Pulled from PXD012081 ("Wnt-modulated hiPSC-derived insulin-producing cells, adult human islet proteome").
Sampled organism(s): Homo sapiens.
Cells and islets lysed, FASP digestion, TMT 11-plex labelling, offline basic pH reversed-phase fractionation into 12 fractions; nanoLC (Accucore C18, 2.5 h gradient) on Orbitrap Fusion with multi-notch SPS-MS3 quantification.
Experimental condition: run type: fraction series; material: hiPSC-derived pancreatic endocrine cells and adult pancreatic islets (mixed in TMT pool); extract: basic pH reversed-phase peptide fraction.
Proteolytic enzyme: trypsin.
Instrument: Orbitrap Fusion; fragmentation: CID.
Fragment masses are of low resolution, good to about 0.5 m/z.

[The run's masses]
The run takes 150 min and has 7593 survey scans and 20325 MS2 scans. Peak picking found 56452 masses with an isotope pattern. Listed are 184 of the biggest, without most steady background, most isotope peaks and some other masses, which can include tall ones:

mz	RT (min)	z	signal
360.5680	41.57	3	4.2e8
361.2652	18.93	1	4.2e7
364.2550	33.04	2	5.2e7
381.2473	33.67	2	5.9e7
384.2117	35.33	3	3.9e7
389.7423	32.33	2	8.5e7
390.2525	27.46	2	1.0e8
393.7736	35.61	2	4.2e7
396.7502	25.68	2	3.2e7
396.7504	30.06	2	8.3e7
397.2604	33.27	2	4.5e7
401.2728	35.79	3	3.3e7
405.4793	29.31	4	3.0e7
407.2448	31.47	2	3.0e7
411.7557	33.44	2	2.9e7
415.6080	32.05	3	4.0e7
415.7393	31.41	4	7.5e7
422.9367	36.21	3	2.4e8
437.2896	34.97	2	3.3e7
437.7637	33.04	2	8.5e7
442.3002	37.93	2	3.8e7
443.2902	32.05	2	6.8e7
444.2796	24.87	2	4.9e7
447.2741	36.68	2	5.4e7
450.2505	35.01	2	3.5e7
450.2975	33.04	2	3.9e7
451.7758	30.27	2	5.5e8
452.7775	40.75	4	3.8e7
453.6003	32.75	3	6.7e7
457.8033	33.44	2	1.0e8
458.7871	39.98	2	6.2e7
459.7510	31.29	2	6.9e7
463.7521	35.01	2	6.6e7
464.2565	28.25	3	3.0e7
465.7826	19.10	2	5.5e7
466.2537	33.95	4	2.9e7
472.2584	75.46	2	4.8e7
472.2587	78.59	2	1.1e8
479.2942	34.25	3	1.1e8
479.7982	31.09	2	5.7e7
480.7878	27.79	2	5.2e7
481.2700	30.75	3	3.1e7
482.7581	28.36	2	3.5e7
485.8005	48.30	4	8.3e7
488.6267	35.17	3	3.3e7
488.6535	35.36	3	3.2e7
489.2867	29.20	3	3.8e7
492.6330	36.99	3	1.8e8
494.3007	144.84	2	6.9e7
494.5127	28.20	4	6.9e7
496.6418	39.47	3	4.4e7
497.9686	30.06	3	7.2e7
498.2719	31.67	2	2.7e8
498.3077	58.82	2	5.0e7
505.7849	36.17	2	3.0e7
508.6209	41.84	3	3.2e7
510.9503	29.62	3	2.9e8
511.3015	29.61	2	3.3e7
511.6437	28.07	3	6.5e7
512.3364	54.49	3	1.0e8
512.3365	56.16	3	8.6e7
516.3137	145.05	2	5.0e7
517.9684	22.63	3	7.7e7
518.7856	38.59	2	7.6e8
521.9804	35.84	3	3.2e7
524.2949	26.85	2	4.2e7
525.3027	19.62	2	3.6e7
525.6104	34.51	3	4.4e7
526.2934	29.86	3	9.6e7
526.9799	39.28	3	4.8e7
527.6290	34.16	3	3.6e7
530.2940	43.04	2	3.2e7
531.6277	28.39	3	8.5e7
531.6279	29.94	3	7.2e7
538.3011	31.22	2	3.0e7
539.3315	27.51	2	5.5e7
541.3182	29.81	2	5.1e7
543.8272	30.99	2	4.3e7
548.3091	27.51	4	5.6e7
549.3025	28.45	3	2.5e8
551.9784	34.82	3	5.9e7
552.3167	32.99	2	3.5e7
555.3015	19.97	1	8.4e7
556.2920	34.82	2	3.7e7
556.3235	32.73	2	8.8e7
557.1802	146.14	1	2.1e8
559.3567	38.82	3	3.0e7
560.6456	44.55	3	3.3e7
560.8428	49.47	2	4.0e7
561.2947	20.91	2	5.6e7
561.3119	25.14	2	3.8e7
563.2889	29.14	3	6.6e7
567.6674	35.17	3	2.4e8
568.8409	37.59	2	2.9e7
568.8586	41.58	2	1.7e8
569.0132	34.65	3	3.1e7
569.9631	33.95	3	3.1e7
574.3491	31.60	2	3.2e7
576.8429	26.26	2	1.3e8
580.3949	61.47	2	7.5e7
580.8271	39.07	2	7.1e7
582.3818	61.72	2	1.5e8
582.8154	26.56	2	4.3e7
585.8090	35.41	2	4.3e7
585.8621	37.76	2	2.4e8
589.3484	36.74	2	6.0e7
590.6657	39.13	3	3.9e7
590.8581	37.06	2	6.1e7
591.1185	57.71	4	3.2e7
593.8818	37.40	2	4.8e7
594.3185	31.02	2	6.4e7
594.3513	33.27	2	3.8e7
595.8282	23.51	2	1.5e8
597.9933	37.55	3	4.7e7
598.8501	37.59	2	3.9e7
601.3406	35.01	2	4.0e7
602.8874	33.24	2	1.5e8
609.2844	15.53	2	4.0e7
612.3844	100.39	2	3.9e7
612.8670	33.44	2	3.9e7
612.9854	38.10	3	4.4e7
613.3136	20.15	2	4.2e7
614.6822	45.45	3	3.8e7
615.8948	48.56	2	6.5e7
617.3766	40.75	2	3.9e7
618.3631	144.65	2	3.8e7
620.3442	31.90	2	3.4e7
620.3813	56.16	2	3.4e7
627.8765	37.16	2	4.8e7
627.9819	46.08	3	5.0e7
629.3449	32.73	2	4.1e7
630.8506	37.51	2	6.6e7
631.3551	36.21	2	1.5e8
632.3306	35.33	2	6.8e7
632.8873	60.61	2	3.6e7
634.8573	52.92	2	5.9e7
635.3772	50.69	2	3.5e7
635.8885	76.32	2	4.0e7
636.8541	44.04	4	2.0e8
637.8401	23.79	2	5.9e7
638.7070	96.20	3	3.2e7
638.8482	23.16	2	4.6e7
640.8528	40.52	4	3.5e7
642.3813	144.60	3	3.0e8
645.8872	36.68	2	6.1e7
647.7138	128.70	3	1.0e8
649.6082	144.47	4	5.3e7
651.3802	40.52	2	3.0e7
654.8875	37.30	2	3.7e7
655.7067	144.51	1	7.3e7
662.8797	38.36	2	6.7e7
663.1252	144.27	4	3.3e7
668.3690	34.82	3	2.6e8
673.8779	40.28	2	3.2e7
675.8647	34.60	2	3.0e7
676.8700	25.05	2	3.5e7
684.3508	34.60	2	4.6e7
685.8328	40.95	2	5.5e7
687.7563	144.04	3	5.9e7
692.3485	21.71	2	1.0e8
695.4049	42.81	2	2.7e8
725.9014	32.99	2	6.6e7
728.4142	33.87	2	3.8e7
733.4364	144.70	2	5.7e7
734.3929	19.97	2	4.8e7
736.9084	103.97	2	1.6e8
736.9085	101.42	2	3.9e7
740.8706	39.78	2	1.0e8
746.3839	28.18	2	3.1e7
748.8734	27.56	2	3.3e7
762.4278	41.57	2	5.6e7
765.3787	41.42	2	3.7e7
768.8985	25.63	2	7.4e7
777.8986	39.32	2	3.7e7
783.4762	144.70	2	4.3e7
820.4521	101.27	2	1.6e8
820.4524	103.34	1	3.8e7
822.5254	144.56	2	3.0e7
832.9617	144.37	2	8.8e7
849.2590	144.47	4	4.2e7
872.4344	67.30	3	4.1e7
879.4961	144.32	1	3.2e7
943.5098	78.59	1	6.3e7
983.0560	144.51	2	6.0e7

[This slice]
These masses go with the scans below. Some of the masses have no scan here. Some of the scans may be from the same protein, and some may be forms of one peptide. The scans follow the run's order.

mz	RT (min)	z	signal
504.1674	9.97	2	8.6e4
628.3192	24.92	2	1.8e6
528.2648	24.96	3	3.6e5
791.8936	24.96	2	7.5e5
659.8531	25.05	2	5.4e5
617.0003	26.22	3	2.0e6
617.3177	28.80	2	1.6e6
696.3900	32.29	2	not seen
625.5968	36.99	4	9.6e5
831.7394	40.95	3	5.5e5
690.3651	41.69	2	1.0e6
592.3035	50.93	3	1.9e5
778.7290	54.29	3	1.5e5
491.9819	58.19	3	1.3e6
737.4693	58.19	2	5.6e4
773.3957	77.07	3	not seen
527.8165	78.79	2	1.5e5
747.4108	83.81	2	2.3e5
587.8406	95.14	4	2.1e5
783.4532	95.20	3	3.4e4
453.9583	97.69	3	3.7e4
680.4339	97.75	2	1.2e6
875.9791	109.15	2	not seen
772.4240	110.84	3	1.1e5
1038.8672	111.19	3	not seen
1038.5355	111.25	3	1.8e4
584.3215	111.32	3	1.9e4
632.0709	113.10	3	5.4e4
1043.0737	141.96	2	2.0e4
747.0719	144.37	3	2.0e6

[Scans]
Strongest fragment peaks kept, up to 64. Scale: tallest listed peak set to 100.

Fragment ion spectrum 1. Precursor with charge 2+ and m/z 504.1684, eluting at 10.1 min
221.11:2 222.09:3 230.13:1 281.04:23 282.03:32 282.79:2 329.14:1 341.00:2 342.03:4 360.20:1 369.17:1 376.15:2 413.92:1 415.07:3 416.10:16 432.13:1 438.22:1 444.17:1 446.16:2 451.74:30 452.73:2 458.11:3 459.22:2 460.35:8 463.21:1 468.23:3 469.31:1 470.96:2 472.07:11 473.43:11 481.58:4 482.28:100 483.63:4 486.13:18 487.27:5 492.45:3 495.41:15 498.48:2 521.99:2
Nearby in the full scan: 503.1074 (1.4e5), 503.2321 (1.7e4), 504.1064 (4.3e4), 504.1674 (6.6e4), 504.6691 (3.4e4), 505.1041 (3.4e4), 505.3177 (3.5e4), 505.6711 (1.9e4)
Assigned peaks: no assignments
Candidate: not identified

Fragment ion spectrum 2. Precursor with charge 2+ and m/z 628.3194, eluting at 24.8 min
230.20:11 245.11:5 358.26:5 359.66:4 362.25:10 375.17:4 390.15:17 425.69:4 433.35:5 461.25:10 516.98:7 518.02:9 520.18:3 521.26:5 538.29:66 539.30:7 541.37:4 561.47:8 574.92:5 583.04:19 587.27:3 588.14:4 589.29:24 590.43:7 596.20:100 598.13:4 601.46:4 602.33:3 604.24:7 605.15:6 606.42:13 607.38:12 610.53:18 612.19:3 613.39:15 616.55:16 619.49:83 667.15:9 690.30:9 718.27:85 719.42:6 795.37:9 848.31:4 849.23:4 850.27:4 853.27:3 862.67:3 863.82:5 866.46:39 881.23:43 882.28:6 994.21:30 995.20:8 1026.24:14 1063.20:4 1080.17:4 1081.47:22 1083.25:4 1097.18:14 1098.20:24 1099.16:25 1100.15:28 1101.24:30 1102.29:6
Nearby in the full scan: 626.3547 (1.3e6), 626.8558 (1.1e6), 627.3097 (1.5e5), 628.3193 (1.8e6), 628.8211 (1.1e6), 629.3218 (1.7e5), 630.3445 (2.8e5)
Assigned peaks:
375.17  y3
538.29  y4
667.15  y5
795.37  y6
866.46  y7
390.15  b1
461.25  b2
589.29  b3
718.27  b4
881.23  b5
1081.47  b7
245.11  y2-NH3
358.26  y3-NH3
520.18  y4-H2O
521.26  y4-NH3
848.31  y7-H2O
362.25  a1
690.30  a4
619.49  parent-H2O^2
539.30  y4 iso1
590.43  b3 iso1
719.42  b4 iso1
882.28  b5 iso1
Candidate: (+229.16)-C(+57.02)AQEYLSR
Conf.: near certain
Close rivals: -
Source protein: Transforming acidic coiled-coil-containing protein 2 (TACC2, O95359)

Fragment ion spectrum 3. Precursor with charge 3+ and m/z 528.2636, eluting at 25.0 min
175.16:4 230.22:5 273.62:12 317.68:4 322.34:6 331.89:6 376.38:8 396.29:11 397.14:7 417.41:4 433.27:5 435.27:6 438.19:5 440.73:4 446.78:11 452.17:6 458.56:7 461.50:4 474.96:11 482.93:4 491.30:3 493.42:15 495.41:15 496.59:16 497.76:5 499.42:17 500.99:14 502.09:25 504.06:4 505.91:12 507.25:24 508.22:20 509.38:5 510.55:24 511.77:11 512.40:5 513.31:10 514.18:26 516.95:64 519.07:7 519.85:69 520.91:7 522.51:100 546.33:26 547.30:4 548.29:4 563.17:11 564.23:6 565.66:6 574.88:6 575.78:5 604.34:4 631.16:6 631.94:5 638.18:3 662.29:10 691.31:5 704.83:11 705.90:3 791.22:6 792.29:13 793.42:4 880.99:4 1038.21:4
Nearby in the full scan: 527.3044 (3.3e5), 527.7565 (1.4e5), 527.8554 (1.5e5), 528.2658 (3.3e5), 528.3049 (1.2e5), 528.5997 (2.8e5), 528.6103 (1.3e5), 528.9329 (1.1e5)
Assigned peaks:
175.16  y1
435.27  y3
691.31  y5
792.29  y6
662.29  b4
791.22  b5
396.29  b5^2
446.78  b6^2
574.88  b8^2
704.83  b10^2
510.55  y8^2 or b7^2
563.17  y4 or b3
522.51  parent-H2O^3
793.42  y6 iso1
Candidate: (+229.16)-ADM(+15.99)VETQQLM(+15.99)R
Conf.: near certain
Close rivals: -
Source protein: EH domain-containing protein 2 (EHD2, Q9NZN4)

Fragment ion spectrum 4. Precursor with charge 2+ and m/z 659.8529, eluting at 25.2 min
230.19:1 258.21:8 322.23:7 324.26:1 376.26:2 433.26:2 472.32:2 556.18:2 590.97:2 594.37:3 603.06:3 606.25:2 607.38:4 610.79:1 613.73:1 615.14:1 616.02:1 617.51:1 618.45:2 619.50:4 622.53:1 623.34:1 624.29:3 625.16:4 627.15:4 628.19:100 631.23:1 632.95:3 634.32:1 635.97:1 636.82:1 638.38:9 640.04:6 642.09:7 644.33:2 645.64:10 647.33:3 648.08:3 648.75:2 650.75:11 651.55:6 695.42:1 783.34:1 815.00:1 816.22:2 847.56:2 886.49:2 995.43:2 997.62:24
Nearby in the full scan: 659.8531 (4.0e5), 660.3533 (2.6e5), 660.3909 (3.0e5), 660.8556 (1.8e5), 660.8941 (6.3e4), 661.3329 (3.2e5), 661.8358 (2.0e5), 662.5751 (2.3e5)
Assigned peaks:
322.23  y2
472.32  b2
997.62  b7
650.75  parent-H2O^2
Candidate: (+229.16)-NQPVTLDM(+15.99)R
Conf.: very likely
Close rivals: -
Source protein: Nucleotidyltransferase MB21D2 (MB21D2, Q8IYB1)

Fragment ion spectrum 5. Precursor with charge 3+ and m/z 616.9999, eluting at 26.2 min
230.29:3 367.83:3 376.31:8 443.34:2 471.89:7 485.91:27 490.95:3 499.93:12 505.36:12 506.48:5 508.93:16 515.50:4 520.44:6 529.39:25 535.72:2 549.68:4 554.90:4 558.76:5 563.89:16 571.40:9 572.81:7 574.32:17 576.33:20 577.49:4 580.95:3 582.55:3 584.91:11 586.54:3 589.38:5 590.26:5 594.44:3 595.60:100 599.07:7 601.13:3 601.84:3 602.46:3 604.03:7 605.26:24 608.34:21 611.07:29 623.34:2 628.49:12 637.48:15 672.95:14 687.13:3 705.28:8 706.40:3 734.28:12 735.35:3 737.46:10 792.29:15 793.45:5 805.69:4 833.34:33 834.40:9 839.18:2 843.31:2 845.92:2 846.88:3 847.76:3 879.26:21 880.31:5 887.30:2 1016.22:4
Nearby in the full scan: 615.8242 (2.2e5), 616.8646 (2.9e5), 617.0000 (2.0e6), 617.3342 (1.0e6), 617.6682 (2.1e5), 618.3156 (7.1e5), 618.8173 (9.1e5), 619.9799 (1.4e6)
Assigned peaks:
376.31  y1
505.36  y2
576.33  y3
705.28  y4
792.29  y5
879.26  y6
508.93  y7^2
443.34  b2
571.40  b3
734.28  b4
833.34  b5
485.91  b6^2
529.39  b7^2
572.81  b8^2
637.48  b9^2
672.95  b10^2
737.46  b11^2
563.89  b8-H2O^2
628.49  b9-H2O^2
611.07  parent-H2O^3
506.48  y2 iso1
577.49  y3 iso1
706.40  y4 iso1
735.35  b4 iso1
793.45  y5 iso1
834.40  b5 iso1
880.31  y6 iso1
Candidate: (+229.16)-NVQYVHSSEAEK(+229.16)
Conf.: near certain
Close rivals: -
Source protein: Extracellular matrix organizing protein FRAS1 (FRAS1, Q86XX4)

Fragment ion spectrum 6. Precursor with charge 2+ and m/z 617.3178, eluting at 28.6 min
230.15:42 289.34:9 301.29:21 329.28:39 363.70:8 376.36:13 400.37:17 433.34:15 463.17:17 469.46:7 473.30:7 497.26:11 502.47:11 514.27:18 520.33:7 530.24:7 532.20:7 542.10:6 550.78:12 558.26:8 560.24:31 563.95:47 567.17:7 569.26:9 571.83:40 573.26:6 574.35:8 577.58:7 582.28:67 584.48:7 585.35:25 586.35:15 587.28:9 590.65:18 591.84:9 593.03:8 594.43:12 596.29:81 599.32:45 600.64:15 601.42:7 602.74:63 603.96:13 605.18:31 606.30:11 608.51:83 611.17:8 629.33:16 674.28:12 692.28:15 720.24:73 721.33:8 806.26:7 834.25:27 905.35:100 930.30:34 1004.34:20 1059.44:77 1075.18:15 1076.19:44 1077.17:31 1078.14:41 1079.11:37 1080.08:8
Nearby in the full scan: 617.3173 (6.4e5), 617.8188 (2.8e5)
Assigned peaks:
514.27  y4
674.28  y5
834.25  y6
905.35  y7
329.28  b1
560.24  b3
720.24  b4
930.30  b6
1059.44  b7
497.26  y4-NH3
542.10  b3-H2O
301.29  a1
532.20  a3
692.28  a4
608.51  parent-H2O^2
721.33  b4 iso1
Candidate: (+229.16)-VAC(+57.02)C(+57.02)PLER
Conf.: near certain
Close rivals: -
Source protein: Condensin complex subunit 1 (NCAPD2, Q15021)

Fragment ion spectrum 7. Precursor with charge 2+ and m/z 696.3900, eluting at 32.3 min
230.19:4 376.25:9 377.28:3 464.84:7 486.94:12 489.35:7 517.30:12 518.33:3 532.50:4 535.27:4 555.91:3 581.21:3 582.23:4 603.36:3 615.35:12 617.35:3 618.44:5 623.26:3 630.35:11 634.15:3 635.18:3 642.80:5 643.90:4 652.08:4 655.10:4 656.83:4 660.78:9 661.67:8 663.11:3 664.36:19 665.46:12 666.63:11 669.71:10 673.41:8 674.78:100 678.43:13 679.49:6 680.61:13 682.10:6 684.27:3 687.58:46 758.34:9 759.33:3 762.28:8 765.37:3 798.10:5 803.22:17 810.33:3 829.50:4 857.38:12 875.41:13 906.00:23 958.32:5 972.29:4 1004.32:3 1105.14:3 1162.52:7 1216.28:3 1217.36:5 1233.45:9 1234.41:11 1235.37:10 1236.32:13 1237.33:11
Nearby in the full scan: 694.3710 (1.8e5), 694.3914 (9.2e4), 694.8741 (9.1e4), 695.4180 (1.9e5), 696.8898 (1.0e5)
Assigned peaks:
535.27  y5
634.15  y6
762.28  y8
875.41  y9
1004.32  y10
517.30  b3
630.35  b4
758.34  b6
857.38  b7
958.32  b8
617.35  y6-NH3
489.35  a3
829.50  a7
673.41  a5 or y7-H2O
687.58  parent-H2O^2
518.33  b3 iso1
759.33  b6 iso1
Candidate: (+229.16)-GTELAGVTTTGR
Conf.: near certain
Close rivals: -
Source protein: Solute carrier family 22 member 23 (SLC22A23, A1A5C7)

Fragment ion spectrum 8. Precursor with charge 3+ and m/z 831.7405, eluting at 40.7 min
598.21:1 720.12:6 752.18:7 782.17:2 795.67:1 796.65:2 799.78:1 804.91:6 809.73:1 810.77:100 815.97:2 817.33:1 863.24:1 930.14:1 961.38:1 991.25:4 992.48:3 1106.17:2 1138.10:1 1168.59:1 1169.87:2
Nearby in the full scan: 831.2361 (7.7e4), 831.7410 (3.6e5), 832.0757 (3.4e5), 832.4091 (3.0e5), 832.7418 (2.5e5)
Assigned peaks:
991.25  y7
752.18  b11^2
Candidate: (+229.16)-TQRPAM(+15.99)VQTEDQYQFSYR
Conf.: very likely
Close rivals: -
Source protein: Receptor-type tyrosine-protein phosphatase delta (PTPRD, P23468)

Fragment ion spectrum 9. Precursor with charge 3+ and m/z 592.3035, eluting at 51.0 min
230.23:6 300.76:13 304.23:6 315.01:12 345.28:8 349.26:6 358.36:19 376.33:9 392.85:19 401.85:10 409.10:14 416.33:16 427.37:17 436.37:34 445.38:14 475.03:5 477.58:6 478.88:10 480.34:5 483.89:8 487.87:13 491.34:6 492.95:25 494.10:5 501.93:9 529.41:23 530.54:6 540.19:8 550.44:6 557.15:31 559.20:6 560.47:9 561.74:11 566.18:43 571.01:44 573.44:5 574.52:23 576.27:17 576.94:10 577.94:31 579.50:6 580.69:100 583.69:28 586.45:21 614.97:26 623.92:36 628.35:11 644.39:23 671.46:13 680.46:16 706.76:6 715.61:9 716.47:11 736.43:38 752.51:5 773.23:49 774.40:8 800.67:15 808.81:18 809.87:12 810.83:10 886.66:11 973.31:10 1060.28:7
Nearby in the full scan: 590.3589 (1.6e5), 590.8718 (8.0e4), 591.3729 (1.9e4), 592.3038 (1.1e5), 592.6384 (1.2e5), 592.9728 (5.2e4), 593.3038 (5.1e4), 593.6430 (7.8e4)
Assigned peaks:
345.28  y3
416.33  y4
529.41  y5
644.39  y6
773.23  y7
886.66  y8
574.52  y11^2
491.34  b2
628.35  b3
315.01  b3^2
358.36  b4^2
401.85  b5^2
445.38  b6^2
501.93  b7^2
566.18  b8^2
623.92  b9^2
680.46  b10^2
492.95  b7-H2O^2
614.97  b9-H2O^2
671.46  b10-H2O^2
586.45  parent-H2O^3
530.54  y5 iso1
774.40  y7 iso1
Candidate: (+229.16)-C(+57.02)THSSSIEDLALGR
Conf.: near certain
Close rivals: -
Source protein: Glycoprotein-N-acetylgalactosamine 3-beta-galactosyltransferase 1 (C1GALT1, Q9NS00)

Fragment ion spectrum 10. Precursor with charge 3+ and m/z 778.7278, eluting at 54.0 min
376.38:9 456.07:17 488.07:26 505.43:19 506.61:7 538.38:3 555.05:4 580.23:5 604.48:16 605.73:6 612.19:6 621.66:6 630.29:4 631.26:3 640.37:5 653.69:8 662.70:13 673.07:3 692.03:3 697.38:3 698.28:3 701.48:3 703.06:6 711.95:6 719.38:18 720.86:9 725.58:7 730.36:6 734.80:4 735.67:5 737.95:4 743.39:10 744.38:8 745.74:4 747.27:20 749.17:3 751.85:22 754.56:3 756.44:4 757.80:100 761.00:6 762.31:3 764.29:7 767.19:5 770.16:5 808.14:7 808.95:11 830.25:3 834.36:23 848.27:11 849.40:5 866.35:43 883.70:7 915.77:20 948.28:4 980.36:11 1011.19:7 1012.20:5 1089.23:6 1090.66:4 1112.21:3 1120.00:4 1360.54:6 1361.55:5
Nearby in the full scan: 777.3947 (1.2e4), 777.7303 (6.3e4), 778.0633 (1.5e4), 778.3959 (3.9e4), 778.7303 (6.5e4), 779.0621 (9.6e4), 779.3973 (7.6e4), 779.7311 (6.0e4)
Assigned peaks:
376.38  y1
505.43  y2
604.48  y3
719.38  y4
848.27  y5
767.19  y11^2
488.07  b7^2
538.38  b8^2
662.70  b10^2
866.35  b13^2
915.77  b14^2
980.36  b15^2
757.80  y11-H2O^2
506.61  y2 iso1
849.40  y5 iso1
Candidate: (+229.16)-RPM(+15.99)ATGDTFTYEDVEK(+229.16)
Conf.: near certain
Close rivals: -
Source protein: Extracellular matrix organizing protein FRAS1 (FRAS1, Q86XX4)

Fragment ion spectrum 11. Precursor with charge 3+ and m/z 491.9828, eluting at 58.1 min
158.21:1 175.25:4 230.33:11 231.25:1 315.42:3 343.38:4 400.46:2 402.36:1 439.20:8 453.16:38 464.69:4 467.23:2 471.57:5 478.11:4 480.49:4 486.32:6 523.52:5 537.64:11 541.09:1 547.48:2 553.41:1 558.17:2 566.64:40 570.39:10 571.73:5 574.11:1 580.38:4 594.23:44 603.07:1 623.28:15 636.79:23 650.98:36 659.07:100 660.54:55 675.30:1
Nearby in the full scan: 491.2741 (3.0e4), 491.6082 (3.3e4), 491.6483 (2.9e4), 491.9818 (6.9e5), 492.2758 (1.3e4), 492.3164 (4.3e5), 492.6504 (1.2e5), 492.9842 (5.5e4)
Assigned peaks:
175.25  y1
570.39  y6
464.69  y7^2
566.64  y9^2
343.38  b1
453.16  b4^2
594.23  b8^2
315.42  a1
486.32  parent-H2O^3
Candidate: (+229.16)-IGFK(+229.16)PAGGIR
Conf.: near certain
Close rivals: -
Source protein: Deoxyribose-phosphate aldolase (DERA, Q9Y315)

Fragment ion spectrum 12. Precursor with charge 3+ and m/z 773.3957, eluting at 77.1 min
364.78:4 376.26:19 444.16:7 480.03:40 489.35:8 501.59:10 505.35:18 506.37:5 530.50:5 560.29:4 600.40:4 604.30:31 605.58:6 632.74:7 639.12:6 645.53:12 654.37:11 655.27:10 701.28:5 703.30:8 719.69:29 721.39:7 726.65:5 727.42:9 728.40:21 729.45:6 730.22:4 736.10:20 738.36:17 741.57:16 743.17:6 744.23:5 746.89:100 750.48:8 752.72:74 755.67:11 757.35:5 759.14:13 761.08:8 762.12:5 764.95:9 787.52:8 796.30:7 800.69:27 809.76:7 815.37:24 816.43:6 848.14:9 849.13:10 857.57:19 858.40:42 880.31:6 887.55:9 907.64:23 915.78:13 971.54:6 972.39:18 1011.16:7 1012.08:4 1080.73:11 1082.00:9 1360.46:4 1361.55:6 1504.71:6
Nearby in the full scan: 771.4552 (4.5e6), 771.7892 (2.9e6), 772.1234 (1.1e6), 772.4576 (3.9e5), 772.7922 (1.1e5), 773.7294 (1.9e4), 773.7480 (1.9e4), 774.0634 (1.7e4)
Against scan 10, the neutral mass is about 16.00 Da lighter. The peaks in common include scan 10's y1, y2 and y3. Moved by the same mass, divided by the ion's charge: that scan's b7^2 to 480.03, b8^2 to 530.50, b10^2 to 654.37, b14^2 to 907.64, b15^2 to 972.39.
Assigned peaks:
376.26  y1
505.35  y2
604.30  y3
738.36  y10^2
480.03  b7^2
530.50  b8^2
654.37  b10^2
736.10  b11^2
800.69  b12^2
907.64  b14^2
972.39  b15^2
645.53  b10-H2O^2
849.13  b13-H2O^2
Candidate: (+229.16)-RPMATGDTFTYEDVEK(+229.16)
Conf.: near certain
Close rivals: -
Source protein: Extracellular matrix organizing protein FRAS1 (FRAS1, Q86XX4)

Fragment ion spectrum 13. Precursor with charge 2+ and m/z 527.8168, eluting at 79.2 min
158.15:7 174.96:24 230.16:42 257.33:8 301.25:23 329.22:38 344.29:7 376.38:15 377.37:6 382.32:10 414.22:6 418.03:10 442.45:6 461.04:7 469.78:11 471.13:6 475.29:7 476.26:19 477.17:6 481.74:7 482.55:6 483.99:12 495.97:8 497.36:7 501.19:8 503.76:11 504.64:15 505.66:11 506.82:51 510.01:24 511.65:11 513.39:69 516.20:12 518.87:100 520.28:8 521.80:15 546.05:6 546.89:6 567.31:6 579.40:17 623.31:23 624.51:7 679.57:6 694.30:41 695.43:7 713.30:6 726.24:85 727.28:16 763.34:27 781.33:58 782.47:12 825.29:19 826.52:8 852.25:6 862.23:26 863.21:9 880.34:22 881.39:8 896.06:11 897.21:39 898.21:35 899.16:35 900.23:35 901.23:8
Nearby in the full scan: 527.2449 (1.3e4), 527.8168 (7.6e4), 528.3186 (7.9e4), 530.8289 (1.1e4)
Assigned peaks:
174.96  y1
579.40  y5
726.24  y6
329.22  b1
476.26  b2
623.31  b3
694.30  b4
781.33  b5
880.34  b6
414.22  y4-H2O
763.34  b5-H2O
301.25  a1
518.87  parent-H2O^2
477.17  b2 iso1
695.43  b4 iso1
727.28  y6 iso1
782.47  b5 iso1
881.39  b6 iso1
Candidate: (+229.16)-VFFASVR
Conf.: near certain
Close rivals: -
Source protein: Mitogen-activated protein kinase kinase kinase kinase 4 (MAP4K4, O95819) (or a close relative)

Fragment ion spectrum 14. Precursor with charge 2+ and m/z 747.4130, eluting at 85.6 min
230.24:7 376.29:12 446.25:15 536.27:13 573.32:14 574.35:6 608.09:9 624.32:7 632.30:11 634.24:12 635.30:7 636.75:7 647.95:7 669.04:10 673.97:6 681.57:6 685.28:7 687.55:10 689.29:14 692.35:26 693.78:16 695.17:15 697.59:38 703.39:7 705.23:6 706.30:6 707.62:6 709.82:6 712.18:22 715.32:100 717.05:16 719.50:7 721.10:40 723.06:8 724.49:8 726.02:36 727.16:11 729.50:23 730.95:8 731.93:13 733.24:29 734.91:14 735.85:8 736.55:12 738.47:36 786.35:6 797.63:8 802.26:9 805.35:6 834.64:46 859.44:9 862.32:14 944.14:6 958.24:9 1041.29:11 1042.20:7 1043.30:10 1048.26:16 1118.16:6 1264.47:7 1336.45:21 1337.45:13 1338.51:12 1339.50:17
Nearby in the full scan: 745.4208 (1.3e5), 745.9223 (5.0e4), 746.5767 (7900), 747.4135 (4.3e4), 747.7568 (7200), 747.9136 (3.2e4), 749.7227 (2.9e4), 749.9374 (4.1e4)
Assigned peaks:
376.29  y1
536.27  y2
635.30  y3
692.35  y4
805.35  y5
862.32  y6
446.25  b2
632.30  b3
689.29  b4
802.26  b5
859.44  b6
738.47  parent-H2O^2
Candidate: (+229.16)-SEWGLGVC(+57.02)K(+229.16)
Conf.: near certain
Close rivals: -
Source protein: E3 ubiquitin-protein ligase TRIM68 (TRIM68, Q6AZZ1)

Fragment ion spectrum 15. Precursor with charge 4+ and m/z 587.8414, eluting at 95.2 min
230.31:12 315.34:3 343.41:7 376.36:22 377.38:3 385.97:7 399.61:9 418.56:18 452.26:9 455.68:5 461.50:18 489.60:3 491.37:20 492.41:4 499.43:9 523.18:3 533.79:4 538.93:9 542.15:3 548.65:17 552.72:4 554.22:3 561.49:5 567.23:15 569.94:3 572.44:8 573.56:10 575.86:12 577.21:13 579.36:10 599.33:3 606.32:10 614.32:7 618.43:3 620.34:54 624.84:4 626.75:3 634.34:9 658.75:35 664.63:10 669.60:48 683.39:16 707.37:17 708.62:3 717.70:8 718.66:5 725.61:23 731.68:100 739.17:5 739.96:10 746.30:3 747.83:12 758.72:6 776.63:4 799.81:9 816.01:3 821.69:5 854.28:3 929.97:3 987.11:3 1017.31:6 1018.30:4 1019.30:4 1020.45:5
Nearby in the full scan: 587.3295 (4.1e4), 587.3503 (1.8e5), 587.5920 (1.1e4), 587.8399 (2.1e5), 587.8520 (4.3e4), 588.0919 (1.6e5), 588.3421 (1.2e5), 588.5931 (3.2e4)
Assigned peaks:
376.36  y1
491.37  y2
606.32  y3
707.37  y4
776.63  y11^2
669.60  y13^3
343.41  b1
399.61  b3^2
418.56  b7^3
461.50  b8^3
747.83  b9^2
821.69  b10^2
620.34  b12^3
987.11  b13^2
658.75  b13^3
315.34  a1
377.38  y1 iso1
492.41  y2 iso1
Candidate: (+229.16)-LPK(+229.16)PSRDELFTDDK(+229.16)
Conf.: near certain
Close rivals: -
Source protein: Carnitine O-palmitoyltransferase 2, mitochondrial (CPT2, P23786)

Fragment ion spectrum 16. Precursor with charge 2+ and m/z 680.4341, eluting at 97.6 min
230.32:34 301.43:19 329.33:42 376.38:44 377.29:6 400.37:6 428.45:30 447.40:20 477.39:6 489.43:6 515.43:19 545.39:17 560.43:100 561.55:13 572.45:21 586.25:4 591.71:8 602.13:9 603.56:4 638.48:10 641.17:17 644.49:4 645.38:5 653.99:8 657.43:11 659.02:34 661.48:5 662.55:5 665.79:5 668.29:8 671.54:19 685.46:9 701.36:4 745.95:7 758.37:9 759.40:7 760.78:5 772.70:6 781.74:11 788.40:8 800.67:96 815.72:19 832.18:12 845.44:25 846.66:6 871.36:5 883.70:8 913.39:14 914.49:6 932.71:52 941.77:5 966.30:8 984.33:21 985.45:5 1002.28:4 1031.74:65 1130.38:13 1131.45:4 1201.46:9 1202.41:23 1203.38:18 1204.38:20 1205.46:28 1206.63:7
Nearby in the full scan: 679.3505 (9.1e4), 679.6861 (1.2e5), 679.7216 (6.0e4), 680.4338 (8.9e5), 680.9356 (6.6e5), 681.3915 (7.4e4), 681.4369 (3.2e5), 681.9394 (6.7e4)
Assigned peaks:
376.38  y1
447.40  y2
560.43  y3
788.40  y5
845.44  y6
932.71  y7
1031.74  y8
329.33  b1
428.45  b2
515.43  b3
572.45  b4
685.46  b5
800.67  b6
301.43  a1
400.37  a2
657.43  y4-H2O or a5
671.54  parent-H2O^2
377.29  y1 iso1
561.55  y3 iso1
Candidate: (+229.16)-VVSGIDLAK(+229.16)
Conf.: near certain
Close rivals: -
Source protein: E3 ubiquitin-protein ligase NEDD4-like (NEDD4L, Q96PU5)

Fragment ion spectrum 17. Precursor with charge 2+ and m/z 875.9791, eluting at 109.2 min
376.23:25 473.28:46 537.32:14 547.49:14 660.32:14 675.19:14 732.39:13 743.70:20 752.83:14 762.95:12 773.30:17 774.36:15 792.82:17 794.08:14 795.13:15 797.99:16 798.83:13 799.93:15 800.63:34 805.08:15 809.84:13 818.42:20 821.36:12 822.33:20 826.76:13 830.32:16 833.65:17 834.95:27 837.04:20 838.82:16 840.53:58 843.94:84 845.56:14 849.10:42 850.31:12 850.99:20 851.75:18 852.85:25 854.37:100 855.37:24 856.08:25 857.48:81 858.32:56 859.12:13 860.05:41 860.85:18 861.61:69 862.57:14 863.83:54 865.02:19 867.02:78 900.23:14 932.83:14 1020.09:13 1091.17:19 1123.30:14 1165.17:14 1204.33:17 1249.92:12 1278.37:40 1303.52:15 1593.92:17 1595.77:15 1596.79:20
Assigned peaks:
547.49  y4
660.32  y5
1249.92  y10
857.48  b6
1303.52  b10
840.53  b6-NH3
867.02  parent-H2O^2
858.32  b6 iso1
Candidate: (+229.16)-TGNLNQYAIVLC(+57.02)R
Conf.: very likely
Close rivals: -
Source protein: Extracellular matrix organizing protein FRAS1 (FRAS1, Q86XX4)

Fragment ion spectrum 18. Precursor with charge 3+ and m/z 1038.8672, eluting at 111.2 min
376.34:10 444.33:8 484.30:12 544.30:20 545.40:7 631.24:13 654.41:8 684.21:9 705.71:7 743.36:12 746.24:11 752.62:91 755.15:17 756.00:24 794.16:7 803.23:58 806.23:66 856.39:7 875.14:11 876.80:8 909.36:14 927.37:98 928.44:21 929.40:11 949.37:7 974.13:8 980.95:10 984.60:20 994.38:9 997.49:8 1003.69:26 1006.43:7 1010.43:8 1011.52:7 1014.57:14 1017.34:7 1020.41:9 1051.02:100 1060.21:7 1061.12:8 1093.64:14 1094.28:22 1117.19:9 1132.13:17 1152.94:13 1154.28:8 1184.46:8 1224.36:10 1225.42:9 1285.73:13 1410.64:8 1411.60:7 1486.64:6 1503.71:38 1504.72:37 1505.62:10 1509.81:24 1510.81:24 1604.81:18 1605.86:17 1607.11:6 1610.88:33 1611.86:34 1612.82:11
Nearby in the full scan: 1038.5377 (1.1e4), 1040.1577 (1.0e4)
Assigned peaks:
376.34  y1
544.30  y3
631.24  y4
746.24  y5
1003.69  y7
1503.71  y13
752.62  y13^2
1604.81  y14
803.23  y14^2
980.95  y18^2
1094.28  y20^2
444.33  b2
654.41  b4
856.39  b6
927.37  b7
1410.64  b12
1509.81  b13
1610.88  b14
806.23  b14^2
1184.46  b22^2
1285.73  b24^2
1486.64  y13-NH3
743.36  y13-H2O^2
1006.43  b8-H2O
545.40  y3 iso1
928.44  b7 iso1
1411.60  b12 iso1
1504.72  y13 iso1
1510.81  b13 iso1
1605.86  y14 iso1
1611.86  b14 iso1
Candidate: (+229.16)-TLPLTTAPEAGEVTPSDSGGQEDSPAK(+229.16) with an M+1 precursor
Conf.: near certain
Close rivals: -
Source protein: Transforming acidic coiled-coil-containing protein 2 (TACC2, O95359)

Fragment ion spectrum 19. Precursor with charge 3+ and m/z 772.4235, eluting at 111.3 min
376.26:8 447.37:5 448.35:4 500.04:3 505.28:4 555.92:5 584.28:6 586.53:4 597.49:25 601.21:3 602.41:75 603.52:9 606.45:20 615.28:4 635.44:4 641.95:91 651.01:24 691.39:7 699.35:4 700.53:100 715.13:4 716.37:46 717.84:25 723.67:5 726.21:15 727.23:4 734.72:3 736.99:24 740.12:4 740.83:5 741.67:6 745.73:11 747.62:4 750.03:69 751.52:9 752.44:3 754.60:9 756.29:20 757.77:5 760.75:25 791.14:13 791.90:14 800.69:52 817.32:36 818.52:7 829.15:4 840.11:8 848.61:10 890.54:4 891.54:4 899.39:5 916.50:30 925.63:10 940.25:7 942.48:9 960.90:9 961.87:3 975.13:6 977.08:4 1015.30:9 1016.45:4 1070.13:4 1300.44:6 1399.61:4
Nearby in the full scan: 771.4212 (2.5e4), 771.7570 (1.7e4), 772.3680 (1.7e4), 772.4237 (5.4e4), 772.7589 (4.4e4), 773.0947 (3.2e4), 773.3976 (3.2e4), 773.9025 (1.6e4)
Assigned peaks:
505.28  y2
602.41  y3
716.37  y4
817.32  y5
916.50  y6
1015.30  y7
615.28  b9^2
1300.44  b10
651.01  b10^2
1399.61  b11
700.53  b11^2
750.03  b12^2
800.69  b13^2
584.28  y3-H2O
699.35  y4-NH3
899.39  y6-NH3
555.92  b8-H2O^2
606.45  b9-H2O^2
641.95  b10-H2O^2
691.39  b11-H2O^2
848.61  b14-H2O^2
791.90  b13-H2O^2 or b13-NH3^2
603.52  y3 iso1
1016.45  y7 iso1
Candidate: (+229.16)-LSPYSYSTTAVVTNPK(+229.16)E
Conf.: very likely
Close rivals: -
Source protein: Transthyretin (TTR, P02766)

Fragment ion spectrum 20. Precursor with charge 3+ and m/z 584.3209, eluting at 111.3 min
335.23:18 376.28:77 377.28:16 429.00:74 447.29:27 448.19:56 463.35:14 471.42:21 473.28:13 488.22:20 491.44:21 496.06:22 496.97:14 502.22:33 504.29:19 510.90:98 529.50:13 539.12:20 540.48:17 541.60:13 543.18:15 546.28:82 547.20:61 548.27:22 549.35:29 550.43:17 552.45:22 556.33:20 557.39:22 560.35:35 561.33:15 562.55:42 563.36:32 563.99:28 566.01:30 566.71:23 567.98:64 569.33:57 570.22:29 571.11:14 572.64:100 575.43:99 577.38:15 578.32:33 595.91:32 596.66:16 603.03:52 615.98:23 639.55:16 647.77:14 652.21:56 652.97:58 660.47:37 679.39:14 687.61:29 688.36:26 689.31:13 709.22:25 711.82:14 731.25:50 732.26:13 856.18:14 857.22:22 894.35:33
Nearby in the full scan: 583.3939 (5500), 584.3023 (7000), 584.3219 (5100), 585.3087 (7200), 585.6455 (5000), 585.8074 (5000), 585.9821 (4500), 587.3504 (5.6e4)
Assigned peaks:
335.23  y2
448.19  y3
547.20  y4
731.25  y6
894.35  y7
502.22  b3
510.90  b7^2
546.28  b8^2
603.03  b9^2
652.21  b10^2
578.32  parent-H2O^3
548.27  y4 iso1
732.26  y6 iso1
Candidate: (+229.16)-TGNLNQYAIVLC(+57.02)R
Conf.: very likely
Close rivals: -
Source protein: Extracellular matrix organizing protein FRAS1 (FRAS1, Q86XX4)

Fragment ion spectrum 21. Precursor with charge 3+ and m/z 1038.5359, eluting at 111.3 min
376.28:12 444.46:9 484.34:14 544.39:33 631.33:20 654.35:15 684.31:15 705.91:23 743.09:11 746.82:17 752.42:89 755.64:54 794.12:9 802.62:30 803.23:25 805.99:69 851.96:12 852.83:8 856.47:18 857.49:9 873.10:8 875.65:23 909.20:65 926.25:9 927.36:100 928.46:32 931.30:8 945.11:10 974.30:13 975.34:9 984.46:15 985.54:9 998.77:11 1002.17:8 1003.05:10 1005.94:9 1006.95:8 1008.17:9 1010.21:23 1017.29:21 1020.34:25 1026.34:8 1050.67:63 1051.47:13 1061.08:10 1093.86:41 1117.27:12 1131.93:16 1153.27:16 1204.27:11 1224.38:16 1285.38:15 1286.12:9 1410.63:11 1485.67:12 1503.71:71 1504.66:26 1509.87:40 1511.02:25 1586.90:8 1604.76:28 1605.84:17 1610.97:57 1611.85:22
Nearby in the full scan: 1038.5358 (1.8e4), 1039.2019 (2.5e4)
Assigned peaks:
376.28  y1
544.39  y3
631.33  y4
875.65  y6
1503.71  y13
752.42  y13^2
1604.76  y14
802.62  y14^2
1093.86  y20^2
444.46  b2
654.35  b4
856.47  b6
927.36  b7
1410.63  b12
1509.87  b13
1610.97  b14
805.99  b14^2
1286.12  b24^2
794.12  y14-H2O^2
755.64  b13^2 or b5
857.49  b6 iso1
928.46  b7 iso1
1504.66  y13 iso1
1511.02  b13 iso1
1605.84  y14 iso1
1611.85  b14 iso1
Candidate: (+229.16)-TLPLTTAPEAGEVTPSDSGGQEDSPAK(+229.16)
Conf.: near certain
Close rivals: -
Source protein: Transforming acidic coiled-coil-containing protein 2 (TACC2, O95359)

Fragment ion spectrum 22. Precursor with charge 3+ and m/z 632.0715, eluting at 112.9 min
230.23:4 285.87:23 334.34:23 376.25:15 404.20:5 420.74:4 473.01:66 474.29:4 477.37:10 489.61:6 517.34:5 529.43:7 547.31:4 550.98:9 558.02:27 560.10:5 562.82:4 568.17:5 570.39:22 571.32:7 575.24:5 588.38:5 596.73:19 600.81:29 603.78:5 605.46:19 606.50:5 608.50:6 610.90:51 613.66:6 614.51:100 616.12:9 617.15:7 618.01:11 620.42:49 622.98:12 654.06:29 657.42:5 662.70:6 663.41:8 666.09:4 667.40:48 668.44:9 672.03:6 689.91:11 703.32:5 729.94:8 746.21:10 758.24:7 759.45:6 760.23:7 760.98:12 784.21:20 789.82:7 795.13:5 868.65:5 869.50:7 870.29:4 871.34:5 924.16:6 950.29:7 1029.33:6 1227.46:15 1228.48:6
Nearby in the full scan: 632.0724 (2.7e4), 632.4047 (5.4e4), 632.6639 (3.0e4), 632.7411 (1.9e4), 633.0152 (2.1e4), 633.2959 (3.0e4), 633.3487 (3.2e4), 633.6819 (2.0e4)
Assigned peaks:
376.25  y1
570.39  y3
285.87  y3^2
667.40  y4
334.34  y4^2
473.01  b4^2
529.43  b5^2
558.02  b6^2
614.51  b7^2
605.46  b7-H2O^2
654.06  b8-H2O^2
571.32  y3 iso1
668.44  y4 iso1
Candidate: (+229.16)-EK(+229.16)IDIGLPPPK(+229.16)
Conf.: near certain
Close rivals: -
Source protein: Large ribosomal subunit protein mL38 (MRPL38, Q96DV4)

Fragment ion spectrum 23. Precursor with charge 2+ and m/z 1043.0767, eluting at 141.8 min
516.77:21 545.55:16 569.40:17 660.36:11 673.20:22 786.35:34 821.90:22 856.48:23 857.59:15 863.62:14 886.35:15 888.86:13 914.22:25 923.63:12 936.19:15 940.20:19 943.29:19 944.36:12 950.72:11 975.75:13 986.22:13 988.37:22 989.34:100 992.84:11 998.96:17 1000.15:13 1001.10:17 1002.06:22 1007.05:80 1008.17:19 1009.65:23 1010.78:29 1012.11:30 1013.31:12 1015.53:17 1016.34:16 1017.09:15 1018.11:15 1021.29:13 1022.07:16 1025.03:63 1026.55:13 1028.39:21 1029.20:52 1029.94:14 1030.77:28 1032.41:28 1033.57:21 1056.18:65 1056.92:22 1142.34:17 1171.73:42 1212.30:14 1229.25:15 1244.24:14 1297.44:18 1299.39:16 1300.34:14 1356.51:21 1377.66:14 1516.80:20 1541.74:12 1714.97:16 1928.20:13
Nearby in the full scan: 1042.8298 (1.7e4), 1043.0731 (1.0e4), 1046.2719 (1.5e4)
Assigned peaks: no assignments
Candidate: no peptide assigned

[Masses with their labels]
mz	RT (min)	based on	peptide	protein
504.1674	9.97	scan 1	not assigned	-
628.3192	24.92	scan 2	(+229.16)-C(+57.02)AQEYLSR	TACC2
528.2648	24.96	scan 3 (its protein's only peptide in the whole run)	(+229.16)-ADM(+15.99)VETQQLM(+15.99)R	EHD2 (rests on one peptide)
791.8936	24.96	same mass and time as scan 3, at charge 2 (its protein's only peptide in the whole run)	(+229.16)-ADM(+15.99)VETQQLM(+15.99)R	EHD2 (rests on one peptide)
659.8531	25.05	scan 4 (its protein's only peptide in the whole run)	(+229.16)-NQPVTLDM(+15.99)R	MB21D2 (rests on one peptide)
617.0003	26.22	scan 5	(+229.16)-NVQYVHSSEAEK(+229.16)	FRAS1
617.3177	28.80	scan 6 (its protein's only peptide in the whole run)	(+229.16)-VAC(+57.02)C(+57.02)PLER	NCAPD2 (rests on one peptide)
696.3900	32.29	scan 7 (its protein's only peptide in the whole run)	(+229.16)-GTELAGVTTTGR	SLC22A23 (rests on one peptide)
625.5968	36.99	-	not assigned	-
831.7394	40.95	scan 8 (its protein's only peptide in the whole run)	(+229.16)-TQRPAM(+15.99)VQTEDQYQFSYR	PTPRD (rests on one peptide)
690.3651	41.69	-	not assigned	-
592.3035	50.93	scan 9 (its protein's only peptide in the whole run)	(+229.16)-C(+57.02)THSSSIEDLALGR	C1GALT1 (rests on one peptide)
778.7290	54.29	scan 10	(+229.16)-RPM(+15.99)ATGDTFTYEDVEK(+229.16)	FRAS1
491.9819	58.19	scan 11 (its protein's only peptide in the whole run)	(+229.16)-IGFK(+229.16)PAGGIR	DERA (rests on one peptide)
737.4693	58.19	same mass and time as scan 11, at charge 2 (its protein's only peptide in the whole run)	(+229.16)-IGFK(+229.16)PAGGIR	DERA (rests on one peptide)
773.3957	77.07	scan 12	(+229.16)-RPMATGDTFTYEDVEK(+229.16)	FRAS1
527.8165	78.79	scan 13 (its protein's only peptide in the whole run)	(+229.16)-VFFASVR	MAP4K4 (or a close relative) (rests on one peptide)
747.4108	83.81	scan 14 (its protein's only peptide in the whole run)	(+229.16)-SEWGLGVC(+57.02)K(+229.16)	TRIM68 (rests on one peptide)
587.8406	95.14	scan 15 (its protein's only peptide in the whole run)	(+229.16)-LPK(+229.16)PSRDELFTDDK(+229.16)	CPT2 (rests on one peptide)
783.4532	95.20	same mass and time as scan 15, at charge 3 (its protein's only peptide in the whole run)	(+229.16)-LPK(+229.16)PSRDELFTDDK(+229.16)	CPT2 (rests on one peptide)
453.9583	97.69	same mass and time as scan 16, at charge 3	(+229.16)-VVSGIDLAK(+229.16)	NEDD4L
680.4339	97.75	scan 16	(+229.16)-VVSGIDLAK(+229.16)	NEDD4L
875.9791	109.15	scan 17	(+229.16)-TGNLNQYAIVLC(+57.02)R	FRAS1
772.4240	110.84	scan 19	(+229.16)-LSPYSYSTTAVVTNPK(+229.16)E	TTR
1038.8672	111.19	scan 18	(+229.16)-TLPLTTAPEAGEVTPSDSGGQEDSPAK(+229.16) with an M+1 precursor	TACC2
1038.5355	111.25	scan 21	(+229.16)-TLPLTTAPEAGEVTPSDSGGQEDSPAK(+229.16)	TACC2
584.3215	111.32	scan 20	(+229.16)-TGNLNQYAIVLC(+57.02)R	FRAS1
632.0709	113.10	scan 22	(+229.16)-EK(+229.16)IDIGLPPPK(+229.16)	MRPL38
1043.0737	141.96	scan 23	not assigned	-
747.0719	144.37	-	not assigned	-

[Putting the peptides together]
- Scans 2, 18 and 21: 2 peptides of Transforming acidic coiled-coil-containing protein 2 (TACC2, O95359). These scans cover residues 2233-2259 and 2859-2866 of its 2948 residues.
- Scans 5, 10, 12, 17 and 20: 3 peptides of Extracellular matrix organizing protein FRAS1 (FRAS1, Q86XX4). These scans cover residues 1652-1667, 2270-2281 and 2578-2590 of its 4008 residues.